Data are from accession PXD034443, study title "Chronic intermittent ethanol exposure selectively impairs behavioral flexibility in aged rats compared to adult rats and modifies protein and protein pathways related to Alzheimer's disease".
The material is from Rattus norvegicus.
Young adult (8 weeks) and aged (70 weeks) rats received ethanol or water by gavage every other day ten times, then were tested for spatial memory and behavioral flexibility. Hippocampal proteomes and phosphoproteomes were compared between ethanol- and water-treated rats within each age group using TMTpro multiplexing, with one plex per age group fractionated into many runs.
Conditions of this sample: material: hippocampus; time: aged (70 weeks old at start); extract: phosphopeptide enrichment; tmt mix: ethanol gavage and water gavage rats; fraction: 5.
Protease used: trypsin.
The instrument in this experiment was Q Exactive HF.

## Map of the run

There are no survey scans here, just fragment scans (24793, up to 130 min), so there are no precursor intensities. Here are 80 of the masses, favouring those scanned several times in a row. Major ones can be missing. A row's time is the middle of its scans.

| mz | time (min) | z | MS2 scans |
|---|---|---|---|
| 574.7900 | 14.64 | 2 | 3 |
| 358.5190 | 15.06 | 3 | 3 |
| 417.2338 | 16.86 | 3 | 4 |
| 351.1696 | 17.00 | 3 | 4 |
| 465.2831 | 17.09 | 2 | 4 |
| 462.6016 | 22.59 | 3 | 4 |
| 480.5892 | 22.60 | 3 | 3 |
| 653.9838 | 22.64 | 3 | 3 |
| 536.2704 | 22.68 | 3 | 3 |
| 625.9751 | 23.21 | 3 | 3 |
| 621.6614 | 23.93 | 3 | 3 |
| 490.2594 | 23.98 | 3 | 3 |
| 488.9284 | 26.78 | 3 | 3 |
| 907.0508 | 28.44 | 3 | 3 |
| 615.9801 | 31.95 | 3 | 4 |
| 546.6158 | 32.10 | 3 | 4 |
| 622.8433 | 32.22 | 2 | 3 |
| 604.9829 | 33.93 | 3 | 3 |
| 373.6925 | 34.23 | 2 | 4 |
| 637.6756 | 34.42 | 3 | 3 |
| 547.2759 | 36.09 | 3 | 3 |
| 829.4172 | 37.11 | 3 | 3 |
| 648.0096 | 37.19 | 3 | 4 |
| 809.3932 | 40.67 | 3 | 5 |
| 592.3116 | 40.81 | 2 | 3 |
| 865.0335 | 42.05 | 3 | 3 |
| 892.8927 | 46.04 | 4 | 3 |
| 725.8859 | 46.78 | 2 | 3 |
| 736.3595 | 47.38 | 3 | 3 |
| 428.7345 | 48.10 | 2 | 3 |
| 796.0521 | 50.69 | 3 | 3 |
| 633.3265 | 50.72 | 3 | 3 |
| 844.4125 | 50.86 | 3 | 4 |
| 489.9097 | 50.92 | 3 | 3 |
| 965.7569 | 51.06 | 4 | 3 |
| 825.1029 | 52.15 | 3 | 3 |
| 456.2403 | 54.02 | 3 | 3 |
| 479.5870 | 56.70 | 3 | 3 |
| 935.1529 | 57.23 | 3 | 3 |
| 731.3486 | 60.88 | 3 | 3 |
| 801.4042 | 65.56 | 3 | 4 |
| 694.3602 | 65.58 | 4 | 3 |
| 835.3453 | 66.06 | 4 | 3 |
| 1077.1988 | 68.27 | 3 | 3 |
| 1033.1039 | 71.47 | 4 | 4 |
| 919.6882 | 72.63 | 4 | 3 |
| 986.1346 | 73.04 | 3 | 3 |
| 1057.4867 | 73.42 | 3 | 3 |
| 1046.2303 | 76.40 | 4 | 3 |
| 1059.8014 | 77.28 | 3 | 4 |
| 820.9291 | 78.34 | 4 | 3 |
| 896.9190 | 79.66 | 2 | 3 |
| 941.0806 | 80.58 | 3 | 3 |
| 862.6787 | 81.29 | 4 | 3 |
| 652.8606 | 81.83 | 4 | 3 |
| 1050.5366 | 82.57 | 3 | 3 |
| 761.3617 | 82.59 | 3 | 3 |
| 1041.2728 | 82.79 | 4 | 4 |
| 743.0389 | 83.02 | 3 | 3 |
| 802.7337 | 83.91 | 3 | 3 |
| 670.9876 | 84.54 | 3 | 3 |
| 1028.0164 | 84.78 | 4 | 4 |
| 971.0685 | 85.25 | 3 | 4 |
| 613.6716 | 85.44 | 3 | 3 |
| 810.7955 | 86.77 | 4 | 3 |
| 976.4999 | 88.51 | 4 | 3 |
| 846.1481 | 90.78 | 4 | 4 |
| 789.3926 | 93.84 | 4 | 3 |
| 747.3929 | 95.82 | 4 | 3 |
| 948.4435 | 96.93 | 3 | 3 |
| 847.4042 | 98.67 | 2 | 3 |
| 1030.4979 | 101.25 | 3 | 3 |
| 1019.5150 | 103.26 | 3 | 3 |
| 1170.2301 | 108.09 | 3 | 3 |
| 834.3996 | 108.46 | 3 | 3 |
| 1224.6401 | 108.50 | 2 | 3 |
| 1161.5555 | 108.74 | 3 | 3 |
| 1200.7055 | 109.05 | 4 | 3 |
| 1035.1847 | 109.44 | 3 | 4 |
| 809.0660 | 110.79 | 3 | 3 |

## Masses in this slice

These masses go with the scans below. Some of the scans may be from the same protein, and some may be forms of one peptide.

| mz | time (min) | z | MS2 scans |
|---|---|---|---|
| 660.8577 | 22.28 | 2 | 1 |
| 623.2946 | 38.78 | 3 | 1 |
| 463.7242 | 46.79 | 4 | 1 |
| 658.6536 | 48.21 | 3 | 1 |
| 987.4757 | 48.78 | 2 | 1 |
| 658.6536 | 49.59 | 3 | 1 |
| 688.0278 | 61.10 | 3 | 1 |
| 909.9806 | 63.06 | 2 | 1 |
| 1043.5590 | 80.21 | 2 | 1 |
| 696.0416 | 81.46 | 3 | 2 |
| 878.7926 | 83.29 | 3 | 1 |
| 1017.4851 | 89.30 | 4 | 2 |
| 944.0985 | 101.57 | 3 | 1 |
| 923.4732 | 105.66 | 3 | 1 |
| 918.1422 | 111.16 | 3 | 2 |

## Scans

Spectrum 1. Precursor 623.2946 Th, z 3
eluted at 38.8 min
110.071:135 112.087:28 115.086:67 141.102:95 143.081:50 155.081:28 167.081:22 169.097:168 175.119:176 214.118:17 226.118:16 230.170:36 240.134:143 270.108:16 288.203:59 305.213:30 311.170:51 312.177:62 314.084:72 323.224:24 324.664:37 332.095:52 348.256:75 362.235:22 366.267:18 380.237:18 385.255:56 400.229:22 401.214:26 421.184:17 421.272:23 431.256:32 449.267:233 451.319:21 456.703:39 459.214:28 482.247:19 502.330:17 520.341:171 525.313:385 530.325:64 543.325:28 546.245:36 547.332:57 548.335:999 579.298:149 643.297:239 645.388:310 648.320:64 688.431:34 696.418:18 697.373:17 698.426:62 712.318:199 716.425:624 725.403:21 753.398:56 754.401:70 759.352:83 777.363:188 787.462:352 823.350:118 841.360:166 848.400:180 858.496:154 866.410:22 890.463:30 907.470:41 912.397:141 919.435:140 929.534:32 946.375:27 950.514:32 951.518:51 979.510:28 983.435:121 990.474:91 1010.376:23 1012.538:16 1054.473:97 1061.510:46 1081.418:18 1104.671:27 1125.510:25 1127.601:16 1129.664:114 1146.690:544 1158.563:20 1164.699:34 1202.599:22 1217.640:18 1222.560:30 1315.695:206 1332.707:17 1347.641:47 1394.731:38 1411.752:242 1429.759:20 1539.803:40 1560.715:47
Peptide call: [+304.2071]-GSVPAAAAES[+79.9663]PSM[+15.9949]HR - confident, 99%
Protein: a variant or close relative of Protein piccolo (Pclo, Q9JKS6)
Interpreted peaks: 175.12 y1 | 312.18 y2 | 459.21 y3 | 546.25 y4 | 643.30 y5 | 1010.38 y8 | 1081.42 y9 | 362.24 b1 | 449.27 b2 | 548.34 b3 | 645.39 b4 | 716.43 b5 | 787.46 b6 | 858.50 b7 | 929.53 b8 | 482.25 y4-CH4SO | 579.30 y5-CH4SO | 712.32 y6-H3PO4 | 841.36 y7-H3PO4 | 421.18 y7-H3PO4^2 | 912.40 y8-H3PO4 | 946.38 y8-CH4SO | 456.70 y8-H3PO4^2 | 983.44 y9-H3PO4 | 1054.47 y10-H3PO4 | 1125.51 y11-H3PO4 | 1222.56 y12-H3PO4 | 431.26 b2-H2O | 530.33 b3-H2O | 1127.60 b10-H3PO4 | 421.27 a2 | 520.34 a3 | 688.43 a5 | 115.09 internal-AA-CO | 141.10 internal-PA-CO | 143.08 internal-AA | 169.10 internal-PA | 214.12 internal-AAA | 240.13 internal-PAA | 311.17 internal-PAAA | 110.07 immonium H | 112.09 immonium R-NH3 | 305.21 whole tag

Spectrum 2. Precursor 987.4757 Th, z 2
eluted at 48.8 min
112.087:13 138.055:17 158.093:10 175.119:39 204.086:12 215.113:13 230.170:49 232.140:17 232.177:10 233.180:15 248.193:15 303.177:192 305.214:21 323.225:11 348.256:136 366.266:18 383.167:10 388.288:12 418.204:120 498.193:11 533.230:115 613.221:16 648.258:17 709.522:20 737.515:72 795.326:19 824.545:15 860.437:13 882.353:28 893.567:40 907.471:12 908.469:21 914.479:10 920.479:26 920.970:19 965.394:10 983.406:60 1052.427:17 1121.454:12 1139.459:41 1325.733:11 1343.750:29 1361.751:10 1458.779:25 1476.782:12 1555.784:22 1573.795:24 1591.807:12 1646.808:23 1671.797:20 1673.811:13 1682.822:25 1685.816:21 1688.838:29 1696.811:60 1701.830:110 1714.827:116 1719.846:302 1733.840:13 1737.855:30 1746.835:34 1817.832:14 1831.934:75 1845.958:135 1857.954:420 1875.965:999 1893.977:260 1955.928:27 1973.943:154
Peptide call: [+304.2071]-K[+304.2071]SS[+79.9663]TSFDDDAGR - confident, 98%
Protein: Protein piccolo (Pclo, Q9JKS6)
Interpreted peaks: 175.12 y1 | 232.14 y2 | 303.18 y3 | 418.20 y4 | 533.23 y5 | 648.26 y6 | 795.33 y7 | 882.35 y8 | 983.41 y9 | 737.52 b1 | 824.55 b2 | 158.09 y1-NH3 | 215.11 y2-NH3 | 965.39 y9-H2O | 1052.43 y10-H3PO4 | 1139.46 y11-H3PO4 | 893.57 b3-H3PO4 | 1343.75 b7-H3PO4 | 1458.78 b8-H3PO4 | 1573.80 b9-H3PO4 | 709.52 a1 | 1973.94 parent | 112.09 immonium R-NH3 | 305.21 whole tag

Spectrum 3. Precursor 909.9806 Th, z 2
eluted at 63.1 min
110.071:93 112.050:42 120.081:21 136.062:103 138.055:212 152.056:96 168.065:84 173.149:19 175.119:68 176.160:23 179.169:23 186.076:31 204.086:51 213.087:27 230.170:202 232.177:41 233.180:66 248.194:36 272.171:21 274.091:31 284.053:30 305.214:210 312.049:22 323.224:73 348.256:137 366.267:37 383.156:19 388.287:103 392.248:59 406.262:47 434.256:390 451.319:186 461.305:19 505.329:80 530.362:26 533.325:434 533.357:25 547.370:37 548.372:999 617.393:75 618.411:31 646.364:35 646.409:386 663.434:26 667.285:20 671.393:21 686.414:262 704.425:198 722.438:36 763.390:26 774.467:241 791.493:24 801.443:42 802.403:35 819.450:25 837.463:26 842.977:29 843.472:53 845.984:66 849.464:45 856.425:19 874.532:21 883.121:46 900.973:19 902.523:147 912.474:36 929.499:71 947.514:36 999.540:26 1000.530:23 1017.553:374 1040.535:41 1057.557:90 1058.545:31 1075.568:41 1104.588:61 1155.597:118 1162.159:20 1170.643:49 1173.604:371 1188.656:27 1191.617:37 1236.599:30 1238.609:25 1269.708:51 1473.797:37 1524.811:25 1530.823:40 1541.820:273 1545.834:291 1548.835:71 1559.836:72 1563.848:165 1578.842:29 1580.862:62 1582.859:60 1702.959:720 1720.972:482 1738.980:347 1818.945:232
Peptide call: [+304.2071]-EVIQQDSS[+79.9663]PK[+304.2071] - confident, 99%
Protein: Protein piccolo (Pclo, Q9JKS6)
Interpreted peaks: 451.32 y1 | 548.37 y2 | 802.40 y4 | 434.26 b1 | 533.33 b2 | 646.41 b3 | 774.47 b4 | 902.52 b5 | 1017.55 b6 | 1104.59 b7 | 530.36 y2-H2O | 617.39 y3-H3PO4 | 704.43 y4-H3PO4 | 819.45 y5-H3PO4 | 947.51 y6-H3PO4 | 1075.57 y7-H3PO4 | 1188.66 y8-H3PO4 | 999.54 b6-H2O | 1000.53 b6-NH3 | 1173.60 b8-H3PO4 | 406.26 a1 | 505.33 a2 | 618.41 a3 | 874.53 a5 | 900.97 parent-H2O^2 | 1818.95 parent | 305.21 whole tag

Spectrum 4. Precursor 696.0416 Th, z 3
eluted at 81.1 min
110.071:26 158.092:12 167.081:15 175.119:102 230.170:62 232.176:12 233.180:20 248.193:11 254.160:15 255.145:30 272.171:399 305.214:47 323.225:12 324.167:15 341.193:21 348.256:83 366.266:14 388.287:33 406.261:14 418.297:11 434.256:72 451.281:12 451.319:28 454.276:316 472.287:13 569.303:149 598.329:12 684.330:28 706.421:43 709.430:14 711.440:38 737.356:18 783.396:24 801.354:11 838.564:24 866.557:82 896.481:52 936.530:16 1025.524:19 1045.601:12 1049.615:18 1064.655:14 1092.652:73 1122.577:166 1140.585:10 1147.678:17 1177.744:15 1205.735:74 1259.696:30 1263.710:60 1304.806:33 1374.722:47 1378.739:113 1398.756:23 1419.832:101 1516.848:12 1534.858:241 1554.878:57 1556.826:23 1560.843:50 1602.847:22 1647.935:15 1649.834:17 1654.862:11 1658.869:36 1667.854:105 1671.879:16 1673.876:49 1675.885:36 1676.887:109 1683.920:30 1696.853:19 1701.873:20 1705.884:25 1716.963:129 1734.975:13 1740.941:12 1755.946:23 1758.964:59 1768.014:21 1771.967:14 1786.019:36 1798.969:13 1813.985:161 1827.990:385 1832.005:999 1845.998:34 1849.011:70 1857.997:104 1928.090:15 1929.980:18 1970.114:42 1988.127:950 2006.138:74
Peptide call: [+304.2071]-EK[+304.2071]PELVDDLS[+79.9663]PR - confident, 99%
Protein: Protein piccolo (Pclo, Q9JKS6)
Interpreted peaks: 175.12 y1 | 272.17 y2 | 434.26 b1 | 866.56 b2 | 1092.65 b4 | 1205.74 b5 | 1304.81 b6 | 1419.83 b7 | 1534.86 b8 | 1647.94 b9 | 158.09 y1-NH3 | 254.16 y2-H2O | 255.15 y2-NH3 | 341.19 y3-H3PO4 | 454.28 y4-H3PO4 | 569.30 y5-H3PO4 | 684.33 y6-H3PO4 | 783.40 y7-H3PO4 | 896.48 y8-H3PO4 | 1025.52 y9-H3PO4 | 1122.58 y10-H3PO4 | 1554.88 y11-H3PO4 | 1516.85 b8-H2O | 1716.96 b10-H3PO4 | 406.26 a1 | 838.56 a2 | 1064.66 a4 | 1177.74 a5 | 305.21 whole tag

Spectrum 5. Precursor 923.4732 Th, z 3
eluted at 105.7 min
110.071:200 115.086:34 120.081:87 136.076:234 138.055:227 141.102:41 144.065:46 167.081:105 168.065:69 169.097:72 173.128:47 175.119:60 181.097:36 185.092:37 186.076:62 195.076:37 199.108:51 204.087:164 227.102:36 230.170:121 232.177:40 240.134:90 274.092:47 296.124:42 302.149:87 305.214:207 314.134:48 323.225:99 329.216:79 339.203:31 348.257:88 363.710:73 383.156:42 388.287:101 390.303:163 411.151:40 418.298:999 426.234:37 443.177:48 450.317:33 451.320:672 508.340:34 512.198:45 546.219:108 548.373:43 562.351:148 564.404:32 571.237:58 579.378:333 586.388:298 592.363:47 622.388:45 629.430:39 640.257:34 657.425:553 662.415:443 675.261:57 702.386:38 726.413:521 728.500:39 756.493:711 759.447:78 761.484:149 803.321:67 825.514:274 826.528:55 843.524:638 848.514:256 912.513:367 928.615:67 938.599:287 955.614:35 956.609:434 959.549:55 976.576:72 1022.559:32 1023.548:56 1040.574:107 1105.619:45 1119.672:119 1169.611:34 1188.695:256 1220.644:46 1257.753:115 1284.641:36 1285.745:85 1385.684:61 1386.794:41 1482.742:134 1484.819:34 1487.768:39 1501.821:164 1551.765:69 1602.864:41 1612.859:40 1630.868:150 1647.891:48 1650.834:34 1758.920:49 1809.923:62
Peptide call: [+304.2071]-LPAAVSLYS[+79.9663]PTDEQSVM[+15.9949]QK[+304.2071] - confident, 99%
Protein: Protein piccolo (Pclo, Q9JKS6)
Interpreted peaks: 451.32 y1 | 579.38 y2 | 726.41 y3 | 363.71 y3^2 | 912.51 y5 | 1040.57 y6 | 1169.61 y7 | 1284.64 y8 | 1385.68 y9 | 1482.74 y10 | 418.30 b1 | 586.39 b3 | 657.43 b4 | 756.49 b5 | 843.52 b6 | 956.61 b7 | 1119.67 b8 | 562.35 y2-NH3 | 662.42 y3-CH4SO | 761.48 y4-CH4SO | 848.51 y5-CH4SO | 976.58 y6-CH4SO | 1022.56 y6-H2O | 1023.55 y6-NH3 | 1105.62 y7-CH4SO | 1220.64 y8-CH4SO | 1551.77 y11-H3PO4 | 825.51 b6-H2O | 938.60 b7-H2O | 1188.70 b9-H3PO4 | 1285.75 b10-H3PO4 | 1386.79 b11-H3PO4 | 1501.82 b12-H3PO4 | 1630.87 b13-H3PO4 | 1758.92 b14-H3PO4 | 390.30 a1 | 629.43 a4 | 728.50 a5 | 928.62 a7 | 141.10 internal-PA-CO | 169.10 internal-PA | 181.10 internal-PT-H2O | 199.11 internal-PT | 240.13 internal-PAA | 296.12 internal-PTD-H2O | 314.13 internal-PTD | 339.20 internal-PAAV | 426.23 internal-PAAVS | 443.18 internal-PTDE | 571.24 internal-PTDEQ | 136.08 immonium Y | 305.21 whole tag

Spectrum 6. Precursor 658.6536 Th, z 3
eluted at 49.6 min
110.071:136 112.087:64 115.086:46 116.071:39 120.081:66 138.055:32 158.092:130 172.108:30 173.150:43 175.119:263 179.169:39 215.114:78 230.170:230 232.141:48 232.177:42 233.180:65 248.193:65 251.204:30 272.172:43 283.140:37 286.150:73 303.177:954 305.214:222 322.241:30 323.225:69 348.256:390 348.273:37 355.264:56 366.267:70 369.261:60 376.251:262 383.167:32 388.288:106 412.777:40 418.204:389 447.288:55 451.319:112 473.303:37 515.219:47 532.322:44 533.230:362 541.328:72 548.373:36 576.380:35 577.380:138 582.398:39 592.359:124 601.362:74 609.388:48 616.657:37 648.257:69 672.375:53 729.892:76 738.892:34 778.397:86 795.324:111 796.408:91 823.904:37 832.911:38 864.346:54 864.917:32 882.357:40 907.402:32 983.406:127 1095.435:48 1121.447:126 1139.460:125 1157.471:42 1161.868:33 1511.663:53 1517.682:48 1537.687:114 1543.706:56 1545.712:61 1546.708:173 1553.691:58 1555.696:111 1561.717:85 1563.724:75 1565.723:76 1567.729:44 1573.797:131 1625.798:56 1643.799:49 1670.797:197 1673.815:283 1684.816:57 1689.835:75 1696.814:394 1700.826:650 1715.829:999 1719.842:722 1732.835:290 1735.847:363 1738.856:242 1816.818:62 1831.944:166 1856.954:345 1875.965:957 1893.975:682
The same neutral mass as scan 2, at another charge. The peaks in common include scan 2's y2, y3, y4, y5, y6, y7, y8 and y9.
Peptide call: [+304.2071]-K[+304.2071]SS[+79.9663]TSFDDDAGR - confident, 98%
Protein: Protein piccolo (Pclo, Q9JKS6)
Interpreted peaks: 175.12 y1 | 232.14 y2 | 303.18 y3 | 418.20 y4 | 533.23 y5 | 648.26 y6 | 795.32 y7 | 882.36 y8 | 983.41 y9 | 369.26 b1^2 | 412.78 b2^2 | 158.09 y1-NH3 | 215.11 y2-NH3 | 286.15 y3-NH3 | 515.22 y5-H2O | 864.35 y8-H2O | 1139.46 y11-H3PO4 | 447.29 b3-H3PO4^2 | 541.33 b5-H3PO4^2 | 672.38 b7-H3PO4^2 | 729.89 b8-H3PO4^2 | 1573.80 b9-H3PO4 | 112.09 immonium R-NH3 | 120.08 immonium F | 305.21 whole tag

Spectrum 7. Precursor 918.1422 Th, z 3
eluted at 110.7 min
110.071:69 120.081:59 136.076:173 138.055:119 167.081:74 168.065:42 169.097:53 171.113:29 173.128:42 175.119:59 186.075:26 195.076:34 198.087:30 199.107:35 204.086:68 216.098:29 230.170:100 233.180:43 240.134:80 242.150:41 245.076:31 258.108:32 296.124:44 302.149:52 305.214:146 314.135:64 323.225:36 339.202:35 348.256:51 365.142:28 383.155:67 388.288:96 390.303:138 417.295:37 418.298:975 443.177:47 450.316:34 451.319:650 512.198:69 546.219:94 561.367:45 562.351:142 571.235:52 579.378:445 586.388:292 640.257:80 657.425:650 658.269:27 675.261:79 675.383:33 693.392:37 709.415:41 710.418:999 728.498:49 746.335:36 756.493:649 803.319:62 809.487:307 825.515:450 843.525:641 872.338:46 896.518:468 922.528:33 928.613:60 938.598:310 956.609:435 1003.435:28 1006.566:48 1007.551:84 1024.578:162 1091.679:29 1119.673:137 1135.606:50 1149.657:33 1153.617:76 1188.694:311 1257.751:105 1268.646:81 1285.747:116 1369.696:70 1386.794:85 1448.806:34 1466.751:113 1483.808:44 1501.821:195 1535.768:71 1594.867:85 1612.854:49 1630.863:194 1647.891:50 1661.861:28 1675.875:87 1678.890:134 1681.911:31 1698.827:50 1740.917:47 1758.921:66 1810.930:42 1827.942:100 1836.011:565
Against scan 5, the neutral mass is about 15.99 Da lighter. The peaks in common include that scan's b3, b4, b5, b6, b7, b8, y1 and y2. Shifted by that mass: that scan's y3 to 710.42, y5 to 896.52, y6 to 1024.58, y7 to 1153.62, y8 to 1268.65.
Peptide call: [+304.2071]-LPAAVSLYS[+79.9663]PTDEQSVMQK[+304.2071] - confident, 99%
Protein: Protein piccolo (Pclo, Q9JKS6)
Interpreted peaks: 451.32 y1 | 579.38 y2 | 710.42 y3 | 809.49 y4 | 896.52 y5 | 1024.58 y6 | 1153.62 y7 | 1268.65 y8 | 1369.70 y9 | 1466.75 y10 | 418.30 b1 | 586.39 b3 | 657.43 b4 | 756.49 b5 | 843.53 b6 | 956.61 b7 | 1119.67 b8 | 561.37 y2-H2O | 562.35 y2-NH3 | 693.39 y3-NH3 | 1006.57 y6-H2O | 1007.55 y6-NH3 | 1135.61 y7-H2O | 1535.77 y11-H3PO4 | 1698.83 y12-H3PO4 | 825.52 b6-H2O | 938.60 b7-H2O | 1188.69 b9-H3PO4 | 1285.75 b10-H3PO4 | 1386.79 b11-H3PO4 | 1501.82 b12-H3PO4 | 1630.86 b13-H3PO4 | 1758.92 b14-H3PO4 | 390.30 a1 | 728.50 a5 | 928.61 a7 | 1091.68 a8 | 169.10 internal-PA | 171.11 internal-AV | 198.09 internal-QS-H2O | 199.11 internal-PT | 216.10 internal-QS | 240.13 internal-PAA | 242.15 internal-AAV | 245.08 internal-DE | 258.11 internal-EQ | 296.12 internal-PTD-H2O | 314.14 internal-PTD | 339.20 internal-PAAV | 443.18 internal-PTDE | 571.24 internal-PTDEQ | 658.27 internal-PTDEQS | 136.08 immonium Y | 305.21 whole tag

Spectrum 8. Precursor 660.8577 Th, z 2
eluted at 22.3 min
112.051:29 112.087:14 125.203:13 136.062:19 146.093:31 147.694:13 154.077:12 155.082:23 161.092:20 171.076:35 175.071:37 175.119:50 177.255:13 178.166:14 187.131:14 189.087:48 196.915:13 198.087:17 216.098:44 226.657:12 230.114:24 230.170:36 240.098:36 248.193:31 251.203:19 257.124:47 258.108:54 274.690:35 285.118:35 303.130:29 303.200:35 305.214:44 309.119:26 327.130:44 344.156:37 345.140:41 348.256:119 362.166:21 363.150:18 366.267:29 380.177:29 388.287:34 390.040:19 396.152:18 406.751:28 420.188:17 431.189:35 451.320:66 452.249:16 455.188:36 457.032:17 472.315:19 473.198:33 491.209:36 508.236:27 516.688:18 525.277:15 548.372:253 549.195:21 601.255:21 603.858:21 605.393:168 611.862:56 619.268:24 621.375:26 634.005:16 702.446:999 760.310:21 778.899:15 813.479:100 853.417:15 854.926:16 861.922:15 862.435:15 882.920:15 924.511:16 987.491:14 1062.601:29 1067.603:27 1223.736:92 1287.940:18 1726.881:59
Peptide call: TSSSQQPGPK[+304.2071] - confident, 99%
Protein: Protein piccolo (Pclo, Q9JKS6)
Interpreted peaks: 451.32 y1 | 548.37 y2 | 605.39 y3 | 702.45 y4 | 189.09 b2 | 363.15 b4 | 491.21 b5 | 619.27 b6 | 813.48 y5-NH3 | 171.08 b2-H2O | 258.11 b3-H2O | 345.14 b4-H2O | 473.20 b5-H2O | 601.26 b6-H2O | 161.09 a2 | 155.08 internal-PG | 175.07 internal-SS | 198.09 internal-SQ-H2O | 216.10 internal-SQ | 257.12 internal-QQ | 285.12 internal-SSQ-H2O | 303.13 internal-SSQ | 344.16 internal-SQQ | 431.19 internal-SSQQ | 305.21 whole tag

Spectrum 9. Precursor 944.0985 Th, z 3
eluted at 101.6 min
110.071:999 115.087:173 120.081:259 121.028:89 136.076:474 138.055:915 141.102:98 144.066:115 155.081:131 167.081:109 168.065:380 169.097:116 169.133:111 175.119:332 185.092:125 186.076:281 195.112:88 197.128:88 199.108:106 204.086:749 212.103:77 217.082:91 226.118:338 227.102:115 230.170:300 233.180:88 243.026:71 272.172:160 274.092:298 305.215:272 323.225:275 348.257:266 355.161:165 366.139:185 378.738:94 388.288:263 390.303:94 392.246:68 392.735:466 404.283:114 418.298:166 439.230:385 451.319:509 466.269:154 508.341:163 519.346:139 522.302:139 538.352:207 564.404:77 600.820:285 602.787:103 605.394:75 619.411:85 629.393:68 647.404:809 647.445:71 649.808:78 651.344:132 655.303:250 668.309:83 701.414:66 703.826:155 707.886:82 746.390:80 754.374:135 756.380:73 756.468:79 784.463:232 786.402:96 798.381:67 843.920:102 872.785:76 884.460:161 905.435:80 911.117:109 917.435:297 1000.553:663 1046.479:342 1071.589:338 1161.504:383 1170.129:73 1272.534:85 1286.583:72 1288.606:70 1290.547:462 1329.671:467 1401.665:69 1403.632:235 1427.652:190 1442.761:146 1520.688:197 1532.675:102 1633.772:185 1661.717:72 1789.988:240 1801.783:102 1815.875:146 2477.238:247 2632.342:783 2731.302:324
Peptide call: [+304.2071]-ITQHFS[+79.9663]AEELEDEYVTDYTR - confident, 99%
Protein: a variant or close relative of Protein piccolo (Pclo, Q9JKS6)
Interpreted peaks: 175.12 y1 | 439.23 y3 | 655.30 y5 | 754.37 y6 | 917.44 y7 | 1046.48 y8 | 1161.50 y9 | 1290.55 y10 | 1403.63 y11 | 1532.68 y12 | 1661.72 y13 | 418.30 b1 | 519.35 b2 | 647.40 b3 | 784.46 b4 | 392.74 b4^2 | 466.27 b5^2 | 649.81 b8^2 | 1427.65 b9 | 1272.53 y10-H2O | 1801.78 y15-H3PO4 | 629.39 b3-H2O | 1000.55 b6-H3PO4 | 1071.59 b7-H3PO4 | 600.82 b8-H3PO4^2 | 1329.67 b9-H3PO4 | 1442.76 b10-H3PO4 | 786.40 b11-H3PO4^2 | 843.92 b12-H3PO4^2 | 1815.88 b13-H3PO4 | 390.30 a1 | 619.41 a3 | 756.47 a4 | 217.08 internal-TD | 110.07 immonium H | 120.08 immonium F | 136.08 immonium Y | 305.22 whole tag

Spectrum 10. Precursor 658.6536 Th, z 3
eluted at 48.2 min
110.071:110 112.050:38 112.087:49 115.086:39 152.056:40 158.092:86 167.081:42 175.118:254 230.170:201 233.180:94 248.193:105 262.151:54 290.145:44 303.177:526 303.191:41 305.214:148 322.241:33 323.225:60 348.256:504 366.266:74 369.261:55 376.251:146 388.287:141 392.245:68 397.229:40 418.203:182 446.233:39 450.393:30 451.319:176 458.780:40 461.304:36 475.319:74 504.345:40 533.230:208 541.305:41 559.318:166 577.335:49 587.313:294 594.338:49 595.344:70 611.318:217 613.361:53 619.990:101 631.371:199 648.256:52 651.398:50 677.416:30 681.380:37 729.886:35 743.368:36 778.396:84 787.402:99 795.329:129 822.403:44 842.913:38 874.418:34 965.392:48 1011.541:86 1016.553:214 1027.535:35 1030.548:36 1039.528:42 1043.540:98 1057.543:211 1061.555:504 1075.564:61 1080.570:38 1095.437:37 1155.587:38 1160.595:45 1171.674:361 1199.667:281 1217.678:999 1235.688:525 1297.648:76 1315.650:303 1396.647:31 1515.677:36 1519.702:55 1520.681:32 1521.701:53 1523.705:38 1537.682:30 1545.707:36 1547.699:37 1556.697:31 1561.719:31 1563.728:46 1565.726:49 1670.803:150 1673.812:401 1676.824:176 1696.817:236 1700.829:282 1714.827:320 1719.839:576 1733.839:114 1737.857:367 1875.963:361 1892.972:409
Same precursor as scan 6. A modification may sit on another residue here, which would move the fragments between the two sites. Shared peaks include that scan's b1^2, y1, y3, y4, y5, y6 and y7.
Peptide call: [+304.2071]-K[+304.2071]SSTS[+79.9663]FDDDAGR - tentative, 60%; else [+304.2071]-K[+304.2071]SST[+79.9663]SFDDDAGR - doubtful, 20%; else [+304.2071]-K[+304.2071]SS[+79.9663]TSFDDDAGR - doubtful, 5%
Too few site-determining ions to place the modification firmly.
Protein: Protein piccolo (Pclo, Q9JKS6)
Interpreted peaks, assuming the first: 175.12 y1 | 303.18 y3 | 418.20 y4 | 533.23 y5 | 648.26 y6 | 795.33 y7 | 369.26 b1^2 | 158.09 y1-NH3 | 965.39 y9-H3PO4 | 729.89 b8-H3PO4^2 | 787.40 b9-H3PO4^2 | 112.09 immonium R-NH3 | 305.21 whole tag

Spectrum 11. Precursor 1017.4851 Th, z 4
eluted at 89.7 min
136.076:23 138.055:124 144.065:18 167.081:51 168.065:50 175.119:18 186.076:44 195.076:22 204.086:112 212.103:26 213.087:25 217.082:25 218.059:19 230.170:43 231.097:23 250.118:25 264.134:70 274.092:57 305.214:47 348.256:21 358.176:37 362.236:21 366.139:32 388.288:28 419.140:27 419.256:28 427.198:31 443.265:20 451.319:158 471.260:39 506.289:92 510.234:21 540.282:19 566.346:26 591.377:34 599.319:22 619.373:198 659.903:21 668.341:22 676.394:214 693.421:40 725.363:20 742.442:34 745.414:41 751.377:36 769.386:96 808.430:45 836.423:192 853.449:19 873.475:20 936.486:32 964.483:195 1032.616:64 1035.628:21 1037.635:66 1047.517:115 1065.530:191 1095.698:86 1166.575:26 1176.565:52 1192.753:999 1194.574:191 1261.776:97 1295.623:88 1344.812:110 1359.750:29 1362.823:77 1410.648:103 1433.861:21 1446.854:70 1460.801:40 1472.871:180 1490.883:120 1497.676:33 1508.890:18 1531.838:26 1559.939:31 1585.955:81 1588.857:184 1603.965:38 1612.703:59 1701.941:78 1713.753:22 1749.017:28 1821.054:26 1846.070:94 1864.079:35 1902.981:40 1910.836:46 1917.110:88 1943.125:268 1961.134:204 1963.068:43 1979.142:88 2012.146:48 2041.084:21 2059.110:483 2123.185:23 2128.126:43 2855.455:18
Peptide call: [+304.2071]-GGSLGC[+57.0215]QTETDSDTQS[+79.9663]PPYLGATS[+79.9663]PPK[+304.2071]DK[+304.2071] - confident, 98%
Protein: Protein piccolo (Pclo, Q9JKS6)
Interpreted peaks: 451.32 y1 | 566.35 y2 | 1095.70 y4 | 1192.75 y5 | 1359.75 y6 | 1460.80 y7 | 1531.84 y8 | 1588.86 y9 | 1701.94 y10 | 2059.11 y13 | 362.24 b1 | 419.26 b2 | 506.29 b3 | 619.37 b4 | 676.39 b5 | 836.42 b6 | 964.48 b7 | 1065.53 b8 | 1194.57 b9 | 1295.62 b10 | 1410.65 b11 | 1497.68 b12 | 1612.70 b13 | 1713.75 b14 | 1261.78 y6-H3PO4 | 1362.82 y7-H3PO4 | 1433.86 y8-H3PO4 | 1490.88 y9-H3PO4 | 1603.97 y10-H3PO4 | 1864.08 y12-H3PO4 | 1961.13 y13-H3PO4 | 2041.08 y13-H2O | 2128.13 y14-H3PO4 | 1047.52 b8-H2O | 1176.57 b9-H2O | 1910.84 b16-H3PO4 | 591.38 a4 | 808.43 a6 | 936.49 a7 | 1166.58 a9 | 213.09 internal-TE-H2O | 217.08 internal-TD | 218.06 internal-GC[+57.0215] | 231.10 internal-TE | 358.18 internal-PPY | 419.14 internal-TDSD | 471.26 internal-PPYL | 599.32 internal-PPYLGA | 742.44 internal-PPK[+304.2071]D | 136.08 immonium Y | 305.21 whole tag

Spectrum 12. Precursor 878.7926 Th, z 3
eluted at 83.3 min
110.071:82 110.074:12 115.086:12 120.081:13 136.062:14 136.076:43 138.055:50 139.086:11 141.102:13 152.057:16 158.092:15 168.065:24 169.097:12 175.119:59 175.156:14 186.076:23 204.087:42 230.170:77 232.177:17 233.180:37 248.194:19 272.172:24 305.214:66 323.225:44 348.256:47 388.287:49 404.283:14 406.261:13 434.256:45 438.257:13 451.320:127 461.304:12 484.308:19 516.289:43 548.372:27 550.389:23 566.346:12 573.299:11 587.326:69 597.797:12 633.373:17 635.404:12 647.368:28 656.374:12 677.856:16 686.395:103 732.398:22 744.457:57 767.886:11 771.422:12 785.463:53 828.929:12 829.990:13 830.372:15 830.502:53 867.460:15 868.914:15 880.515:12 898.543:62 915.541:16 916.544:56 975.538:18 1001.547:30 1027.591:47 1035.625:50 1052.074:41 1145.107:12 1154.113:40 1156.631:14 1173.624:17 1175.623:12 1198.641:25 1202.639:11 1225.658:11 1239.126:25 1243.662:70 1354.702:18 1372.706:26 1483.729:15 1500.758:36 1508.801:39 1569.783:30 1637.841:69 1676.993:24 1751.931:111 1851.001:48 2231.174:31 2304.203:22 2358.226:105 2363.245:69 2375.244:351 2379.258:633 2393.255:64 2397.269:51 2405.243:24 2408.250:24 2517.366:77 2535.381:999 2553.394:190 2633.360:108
Peptide call: [+304.2071]-ETK[+304.2071]S[+79.9663]QESEELVVAGGGGLR - confident, 98%
Protein: Protein piccolo (Pclo, Q9JKS6)
Interpreted peaks: 175.12 y1 | 516.29 y6 | 587.33 y7 | 686.40 y8 | 785.46 y9 | 898.54 y10 | 1027.59 y11 | 1156.63 y12 | 1243.66 y13 | 1372.71 y14 | 1500.76 y15 | 434.26 b1 | 484.31 b3^2 | 868.91 b9^2 | 158.09 y1-NH3 | 1225.66 y13-H2O | 1354.70 y14-H2O | 677.86 y14-H2O^2 | 1483.73 y15-NH3 | 1569.78 y16-H3PO4 | 1001.55 y17-H3PO4^2 | 1052.07 y18-H3PO4^2 | 647.37 b6-H3PO4^2 | 1751.93 b10-H3PO4 | 1851.00 b11-H3PO4 | 975.54 b12-H3PO4^2 | 406.26 a1 | 305.21 whole tag

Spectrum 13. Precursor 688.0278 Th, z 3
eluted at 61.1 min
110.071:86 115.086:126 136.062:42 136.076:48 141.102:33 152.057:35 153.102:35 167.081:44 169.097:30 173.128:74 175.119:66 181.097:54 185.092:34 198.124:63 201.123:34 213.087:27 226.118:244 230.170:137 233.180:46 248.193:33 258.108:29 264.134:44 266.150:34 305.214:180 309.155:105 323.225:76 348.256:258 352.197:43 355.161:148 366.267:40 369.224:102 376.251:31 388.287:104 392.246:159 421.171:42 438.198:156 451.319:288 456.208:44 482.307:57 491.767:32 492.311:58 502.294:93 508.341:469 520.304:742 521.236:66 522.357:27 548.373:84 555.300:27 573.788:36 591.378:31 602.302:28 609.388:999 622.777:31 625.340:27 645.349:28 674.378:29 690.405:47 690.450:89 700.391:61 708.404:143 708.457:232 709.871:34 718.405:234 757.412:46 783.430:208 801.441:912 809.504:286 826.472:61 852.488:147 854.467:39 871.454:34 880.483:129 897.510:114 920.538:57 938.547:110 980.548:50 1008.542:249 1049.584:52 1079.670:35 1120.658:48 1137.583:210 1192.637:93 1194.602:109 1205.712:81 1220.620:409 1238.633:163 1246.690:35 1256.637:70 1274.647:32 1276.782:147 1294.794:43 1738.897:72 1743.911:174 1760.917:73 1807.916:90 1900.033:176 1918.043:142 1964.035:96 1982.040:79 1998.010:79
Peptide call: [+304.2071]-SQPTT[+79.9663]PQETVTGK[+304.2071] - confident, 99%
Protein: Protein piccolo (Pclo, Q9JKS6)
Interpreted peaks: 451.32 y1 | 508.34 y2 | 609.39 y3 | 708.46 y4 | 809.50 y5 | 938.55 y6 | 392.25 b1 | 520.30 b2 | 718.41 b4 | 591.38 y3-H2O | 690.45 y4-H2O | 920.54 y6-H2O | 1049.58 y7-NH3 | 1246.69 y9-H3PO4 | 674.38 y10-H3PO4^2 | 502.29 b2-H2O | 700.39 b4-H2O | 801.44 b5-H3PO4 | 1256.64 b9-H3PO4 | 492.31 a2 | 690.41 a4 | 173.13 internal-TV-CO | 198.12 internal-QP-CO | 201.12 internal-TV | 226.12 internal-QP | 258.11 internal-QE | 355.16 internal-PQE | 456.21 internal-PQET | 305.21 whole tag

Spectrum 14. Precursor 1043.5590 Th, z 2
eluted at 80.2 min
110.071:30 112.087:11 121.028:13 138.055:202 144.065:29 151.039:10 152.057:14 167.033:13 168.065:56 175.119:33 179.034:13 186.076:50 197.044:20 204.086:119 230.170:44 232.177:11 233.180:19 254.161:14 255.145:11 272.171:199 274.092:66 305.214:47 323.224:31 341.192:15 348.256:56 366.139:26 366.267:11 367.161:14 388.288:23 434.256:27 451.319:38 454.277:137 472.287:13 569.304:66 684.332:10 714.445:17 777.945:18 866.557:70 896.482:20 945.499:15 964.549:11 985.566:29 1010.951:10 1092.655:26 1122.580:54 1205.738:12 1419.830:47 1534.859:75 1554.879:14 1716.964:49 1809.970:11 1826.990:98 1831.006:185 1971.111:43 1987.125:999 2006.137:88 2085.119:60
The same neutral mass as scan 4, in a different charge state. Recurring here: scan 4's b1, b2, b4, b5, b7, b8, y1 and y2.
Peptide call: [+304.2071]-EK[+304.2071]PELVDDLS[+79.9663]PR - confident, 99%
Protein: Protein piccolo (Pclo, Q9JKS6)
Interpreted peaks: 175.12 y1 | 272.17 y2 | 434.26 b1 | 866.56 b2 | 1092.66 b4 | 1205.74 b5 | 1419.83 b7 | 1534.86 b8 | 254.16 y2-H2O | 255.15 y2-NH3 | 341.19 y3-H3PO4 | 454.28 y4-H3PO4 | 569.30 y5-H3PO4 | 684.33 y6-H3PO4 | 896.48 y8-H3PO4 | 1122.58 y10-H3PO4 | 1554.88 y11-H3PO4 | 777.95 y11-H3PO4^2 | 1716.96 b10-H3PO4 | 112.09 immonium R-NH3 | 305.21 whole tag

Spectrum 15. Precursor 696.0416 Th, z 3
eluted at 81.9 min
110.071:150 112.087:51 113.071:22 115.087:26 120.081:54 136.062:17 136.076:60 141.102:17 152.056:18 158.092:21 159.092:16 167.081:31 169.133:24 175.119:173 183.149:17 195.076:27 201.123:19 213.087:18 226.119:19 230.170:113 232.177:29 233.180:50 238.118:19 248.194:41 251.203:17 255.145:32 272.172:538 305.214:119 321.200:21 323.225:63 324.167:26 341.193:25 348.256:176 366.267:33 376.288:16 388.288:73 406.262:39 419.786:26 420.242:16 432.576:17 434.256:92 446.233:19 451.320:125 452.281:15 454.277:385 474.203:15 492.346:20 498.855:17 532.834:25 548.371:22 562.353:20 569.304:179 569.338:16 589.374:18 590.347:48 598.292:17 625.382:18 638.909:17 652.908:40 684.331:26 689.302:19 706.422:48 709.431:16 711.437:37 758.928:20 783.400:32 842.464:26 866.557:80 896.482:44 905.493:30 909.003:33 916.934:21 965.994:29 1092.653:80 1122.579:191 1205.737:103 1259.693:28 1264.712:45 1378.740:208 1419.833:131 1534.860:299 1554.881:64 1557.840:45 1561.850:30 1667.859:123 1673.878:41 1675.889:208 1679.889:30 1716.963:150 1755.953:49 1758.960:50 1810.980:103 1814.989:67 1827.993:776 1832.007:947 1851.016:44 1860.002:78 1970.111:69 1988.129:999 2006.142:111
The same precursor as scan 4. Recurring here: scan 4's b1, b2, b4, b5, b7, b8, y1 and y2.
Peptide call: [+304.2071]-EK[+304.2071]PELVDDLS[+79.9663]PR - confident, 99%
Protein: Protein piccolo (Pclo, Q9JKS6)
Interpreted peaks: 175.12 y1 | 272.17 y2 | 434.26 b1 | 866.56 b2 | 1092.65 b4 | 1205.74 b5 | 652.91 b6^2 | 1419.83 b7 | 1534.86 b8 | 158.09 y1-NH3 | 255.15 y2-NH3 | 341.19 y3-H3PO4 | 454.28 y4-H3PO4 | 569.30 y5-H3PO4 | 684.33 y6-H3PO4 | 783.40 y7-H3PO4 | 896.48 y8-H3PO4 | 1122.58 y10-H3PO4 | 1554.88 y11-H3PO4 | 758.93 b8-H2O^2 | 1716.96 b10-H3PO4 | 406.26 a1 | 112.09 immonium R-NH3 | 305.21 whole tag

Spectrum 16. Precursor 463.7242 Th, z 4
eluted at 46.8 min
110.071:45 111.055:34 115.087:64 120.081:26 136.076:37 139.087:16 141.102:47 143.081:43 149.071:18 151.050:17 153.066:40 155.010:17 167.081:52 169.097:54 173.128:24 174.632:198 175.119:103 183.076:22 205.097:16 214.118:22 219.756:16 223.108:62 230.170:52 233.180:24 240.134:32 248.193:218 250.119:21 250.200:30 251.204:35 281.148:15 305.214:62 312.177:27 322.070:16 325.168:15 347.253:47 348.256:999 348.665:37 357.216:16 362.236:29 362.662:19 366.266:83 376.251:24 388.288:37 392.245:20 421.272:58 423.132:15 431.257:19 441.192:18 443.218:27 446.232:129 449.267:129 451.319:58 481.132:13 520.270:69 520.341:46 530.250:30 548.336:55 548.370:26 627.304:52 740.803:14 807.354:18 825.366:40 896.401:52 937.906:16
Compared with scan 1, the neutral mass is about 15.99 Da lighter. The peaks in common include scan 1's b1, b2, b3, y1 and y2. Moved by the same mass: that scan's y3 to 443.22, y4 to 530.25, y5 to 627.30.
Peptide call: [+304.2071]-GSVPAAAAES[+79.9663]PSMHR - confident, 99%
Protein: a variant or close relative of Protein piccolo (Pclo, Q9JKS6)
Interpreted peaks: 175.12 y1 | 312.18 y2 | 443.22 y3 | 530.25 y4 | 627.30 y5 | 362.24 b1 | 449.27 b2 | 548.34 b3 | 348.67 y6-H3PO4^2 | 825.37 y7-H3PO4 | 896.40 y8-H3PO4 | 431.26 b2-H2O | 421.27 a2 | 520.34 a3 | 214.12 internal-AAA | 240.13 internal-PAA | 481.13 internal-ES[+79.9663]PS | 110.07 immonium H | 305.21 whole tag

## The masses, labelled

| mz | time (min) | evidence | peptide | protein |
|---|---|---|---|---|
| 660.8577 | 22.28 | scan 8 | TSSSQQPGPK[+304.2071] | Pclo |
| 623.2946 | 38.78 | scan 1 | [+304.2071]-GSVPAAAAES[+79.9663]PSM[+15.9949]HR | a variant or close relative of Pclo |
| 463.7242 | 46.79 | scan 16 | [+304.2071]-GSVPAAAAES[+79.9663]PSMHR | a variant or close relative of Pclo |
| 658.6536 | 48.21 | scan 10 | [+304.2071]-K[+304.2071]SSTS[+79.9663]FDDDAGR (site uncertain) | Pclo |
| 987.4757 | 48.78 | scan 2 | [+304.2071]-K[+304.2071]SS[+79.9663]TSFDDDAGR | Pclo |
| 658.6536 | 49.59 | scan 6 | [+304.2071]-K[+304.2071]SS[+79.9663]TSFDDDAGR | Pclo |
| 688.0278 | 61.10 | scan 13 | [+304.2071]-SQPTT[+79.9663]PQETVTGK[+304.2071] | Pclo |
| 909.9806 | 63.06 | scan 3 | [+304.2071]-EVIQQDSS[+79.9663]PK[+304.2071] | Pclo |
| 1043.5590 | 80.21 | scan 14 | [+304.2071]-EK[+304.2071]PELVDDLS[+79.9663]PR | Pclo |
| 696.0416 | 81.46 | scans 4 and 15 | [+304.2071]-EK[+304.2071]PELVDDLS[+79.9663]PR | Pclo |
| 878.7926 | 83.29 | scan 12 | [+304.2071]-ETK[+304.2071]S[+79.9663]QESEELVVAGGGGLR | Pclo |
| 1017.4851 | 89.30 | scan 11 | [+304.2071]-GGSLGC[+57.0215]QTETDSDTQS[+79.9663]PPYLGATS[+79.9663]PPK[+304.2071]DK[+304.2071] | Pclo |
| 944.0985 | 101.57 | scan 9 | [+304.2071]-ITQHFS[+79.9663]AEELEDEYVTDYTR | a variant or close relative of Pclo |
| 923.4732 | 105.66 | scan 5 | [+304.2071]-LPAAVSLYS[+79.9663]PTDEQSVM[+15.9949]QK[+304.2071] | Pclo |
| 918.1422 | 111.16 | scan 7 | [+304.2071]-LPAAVSLYS[+79.9663]PTDEQSVMQK[+304.2071] | Pclo |

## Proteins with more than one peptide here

- Scans 1, 2, 3, 4, 5, 6, 7, 8, 9, 10, 11, 12, 13, 14, 15 and 16: 10 peptides of Protein piccolo (Pclo, Q9JKS6) or of its close relatives.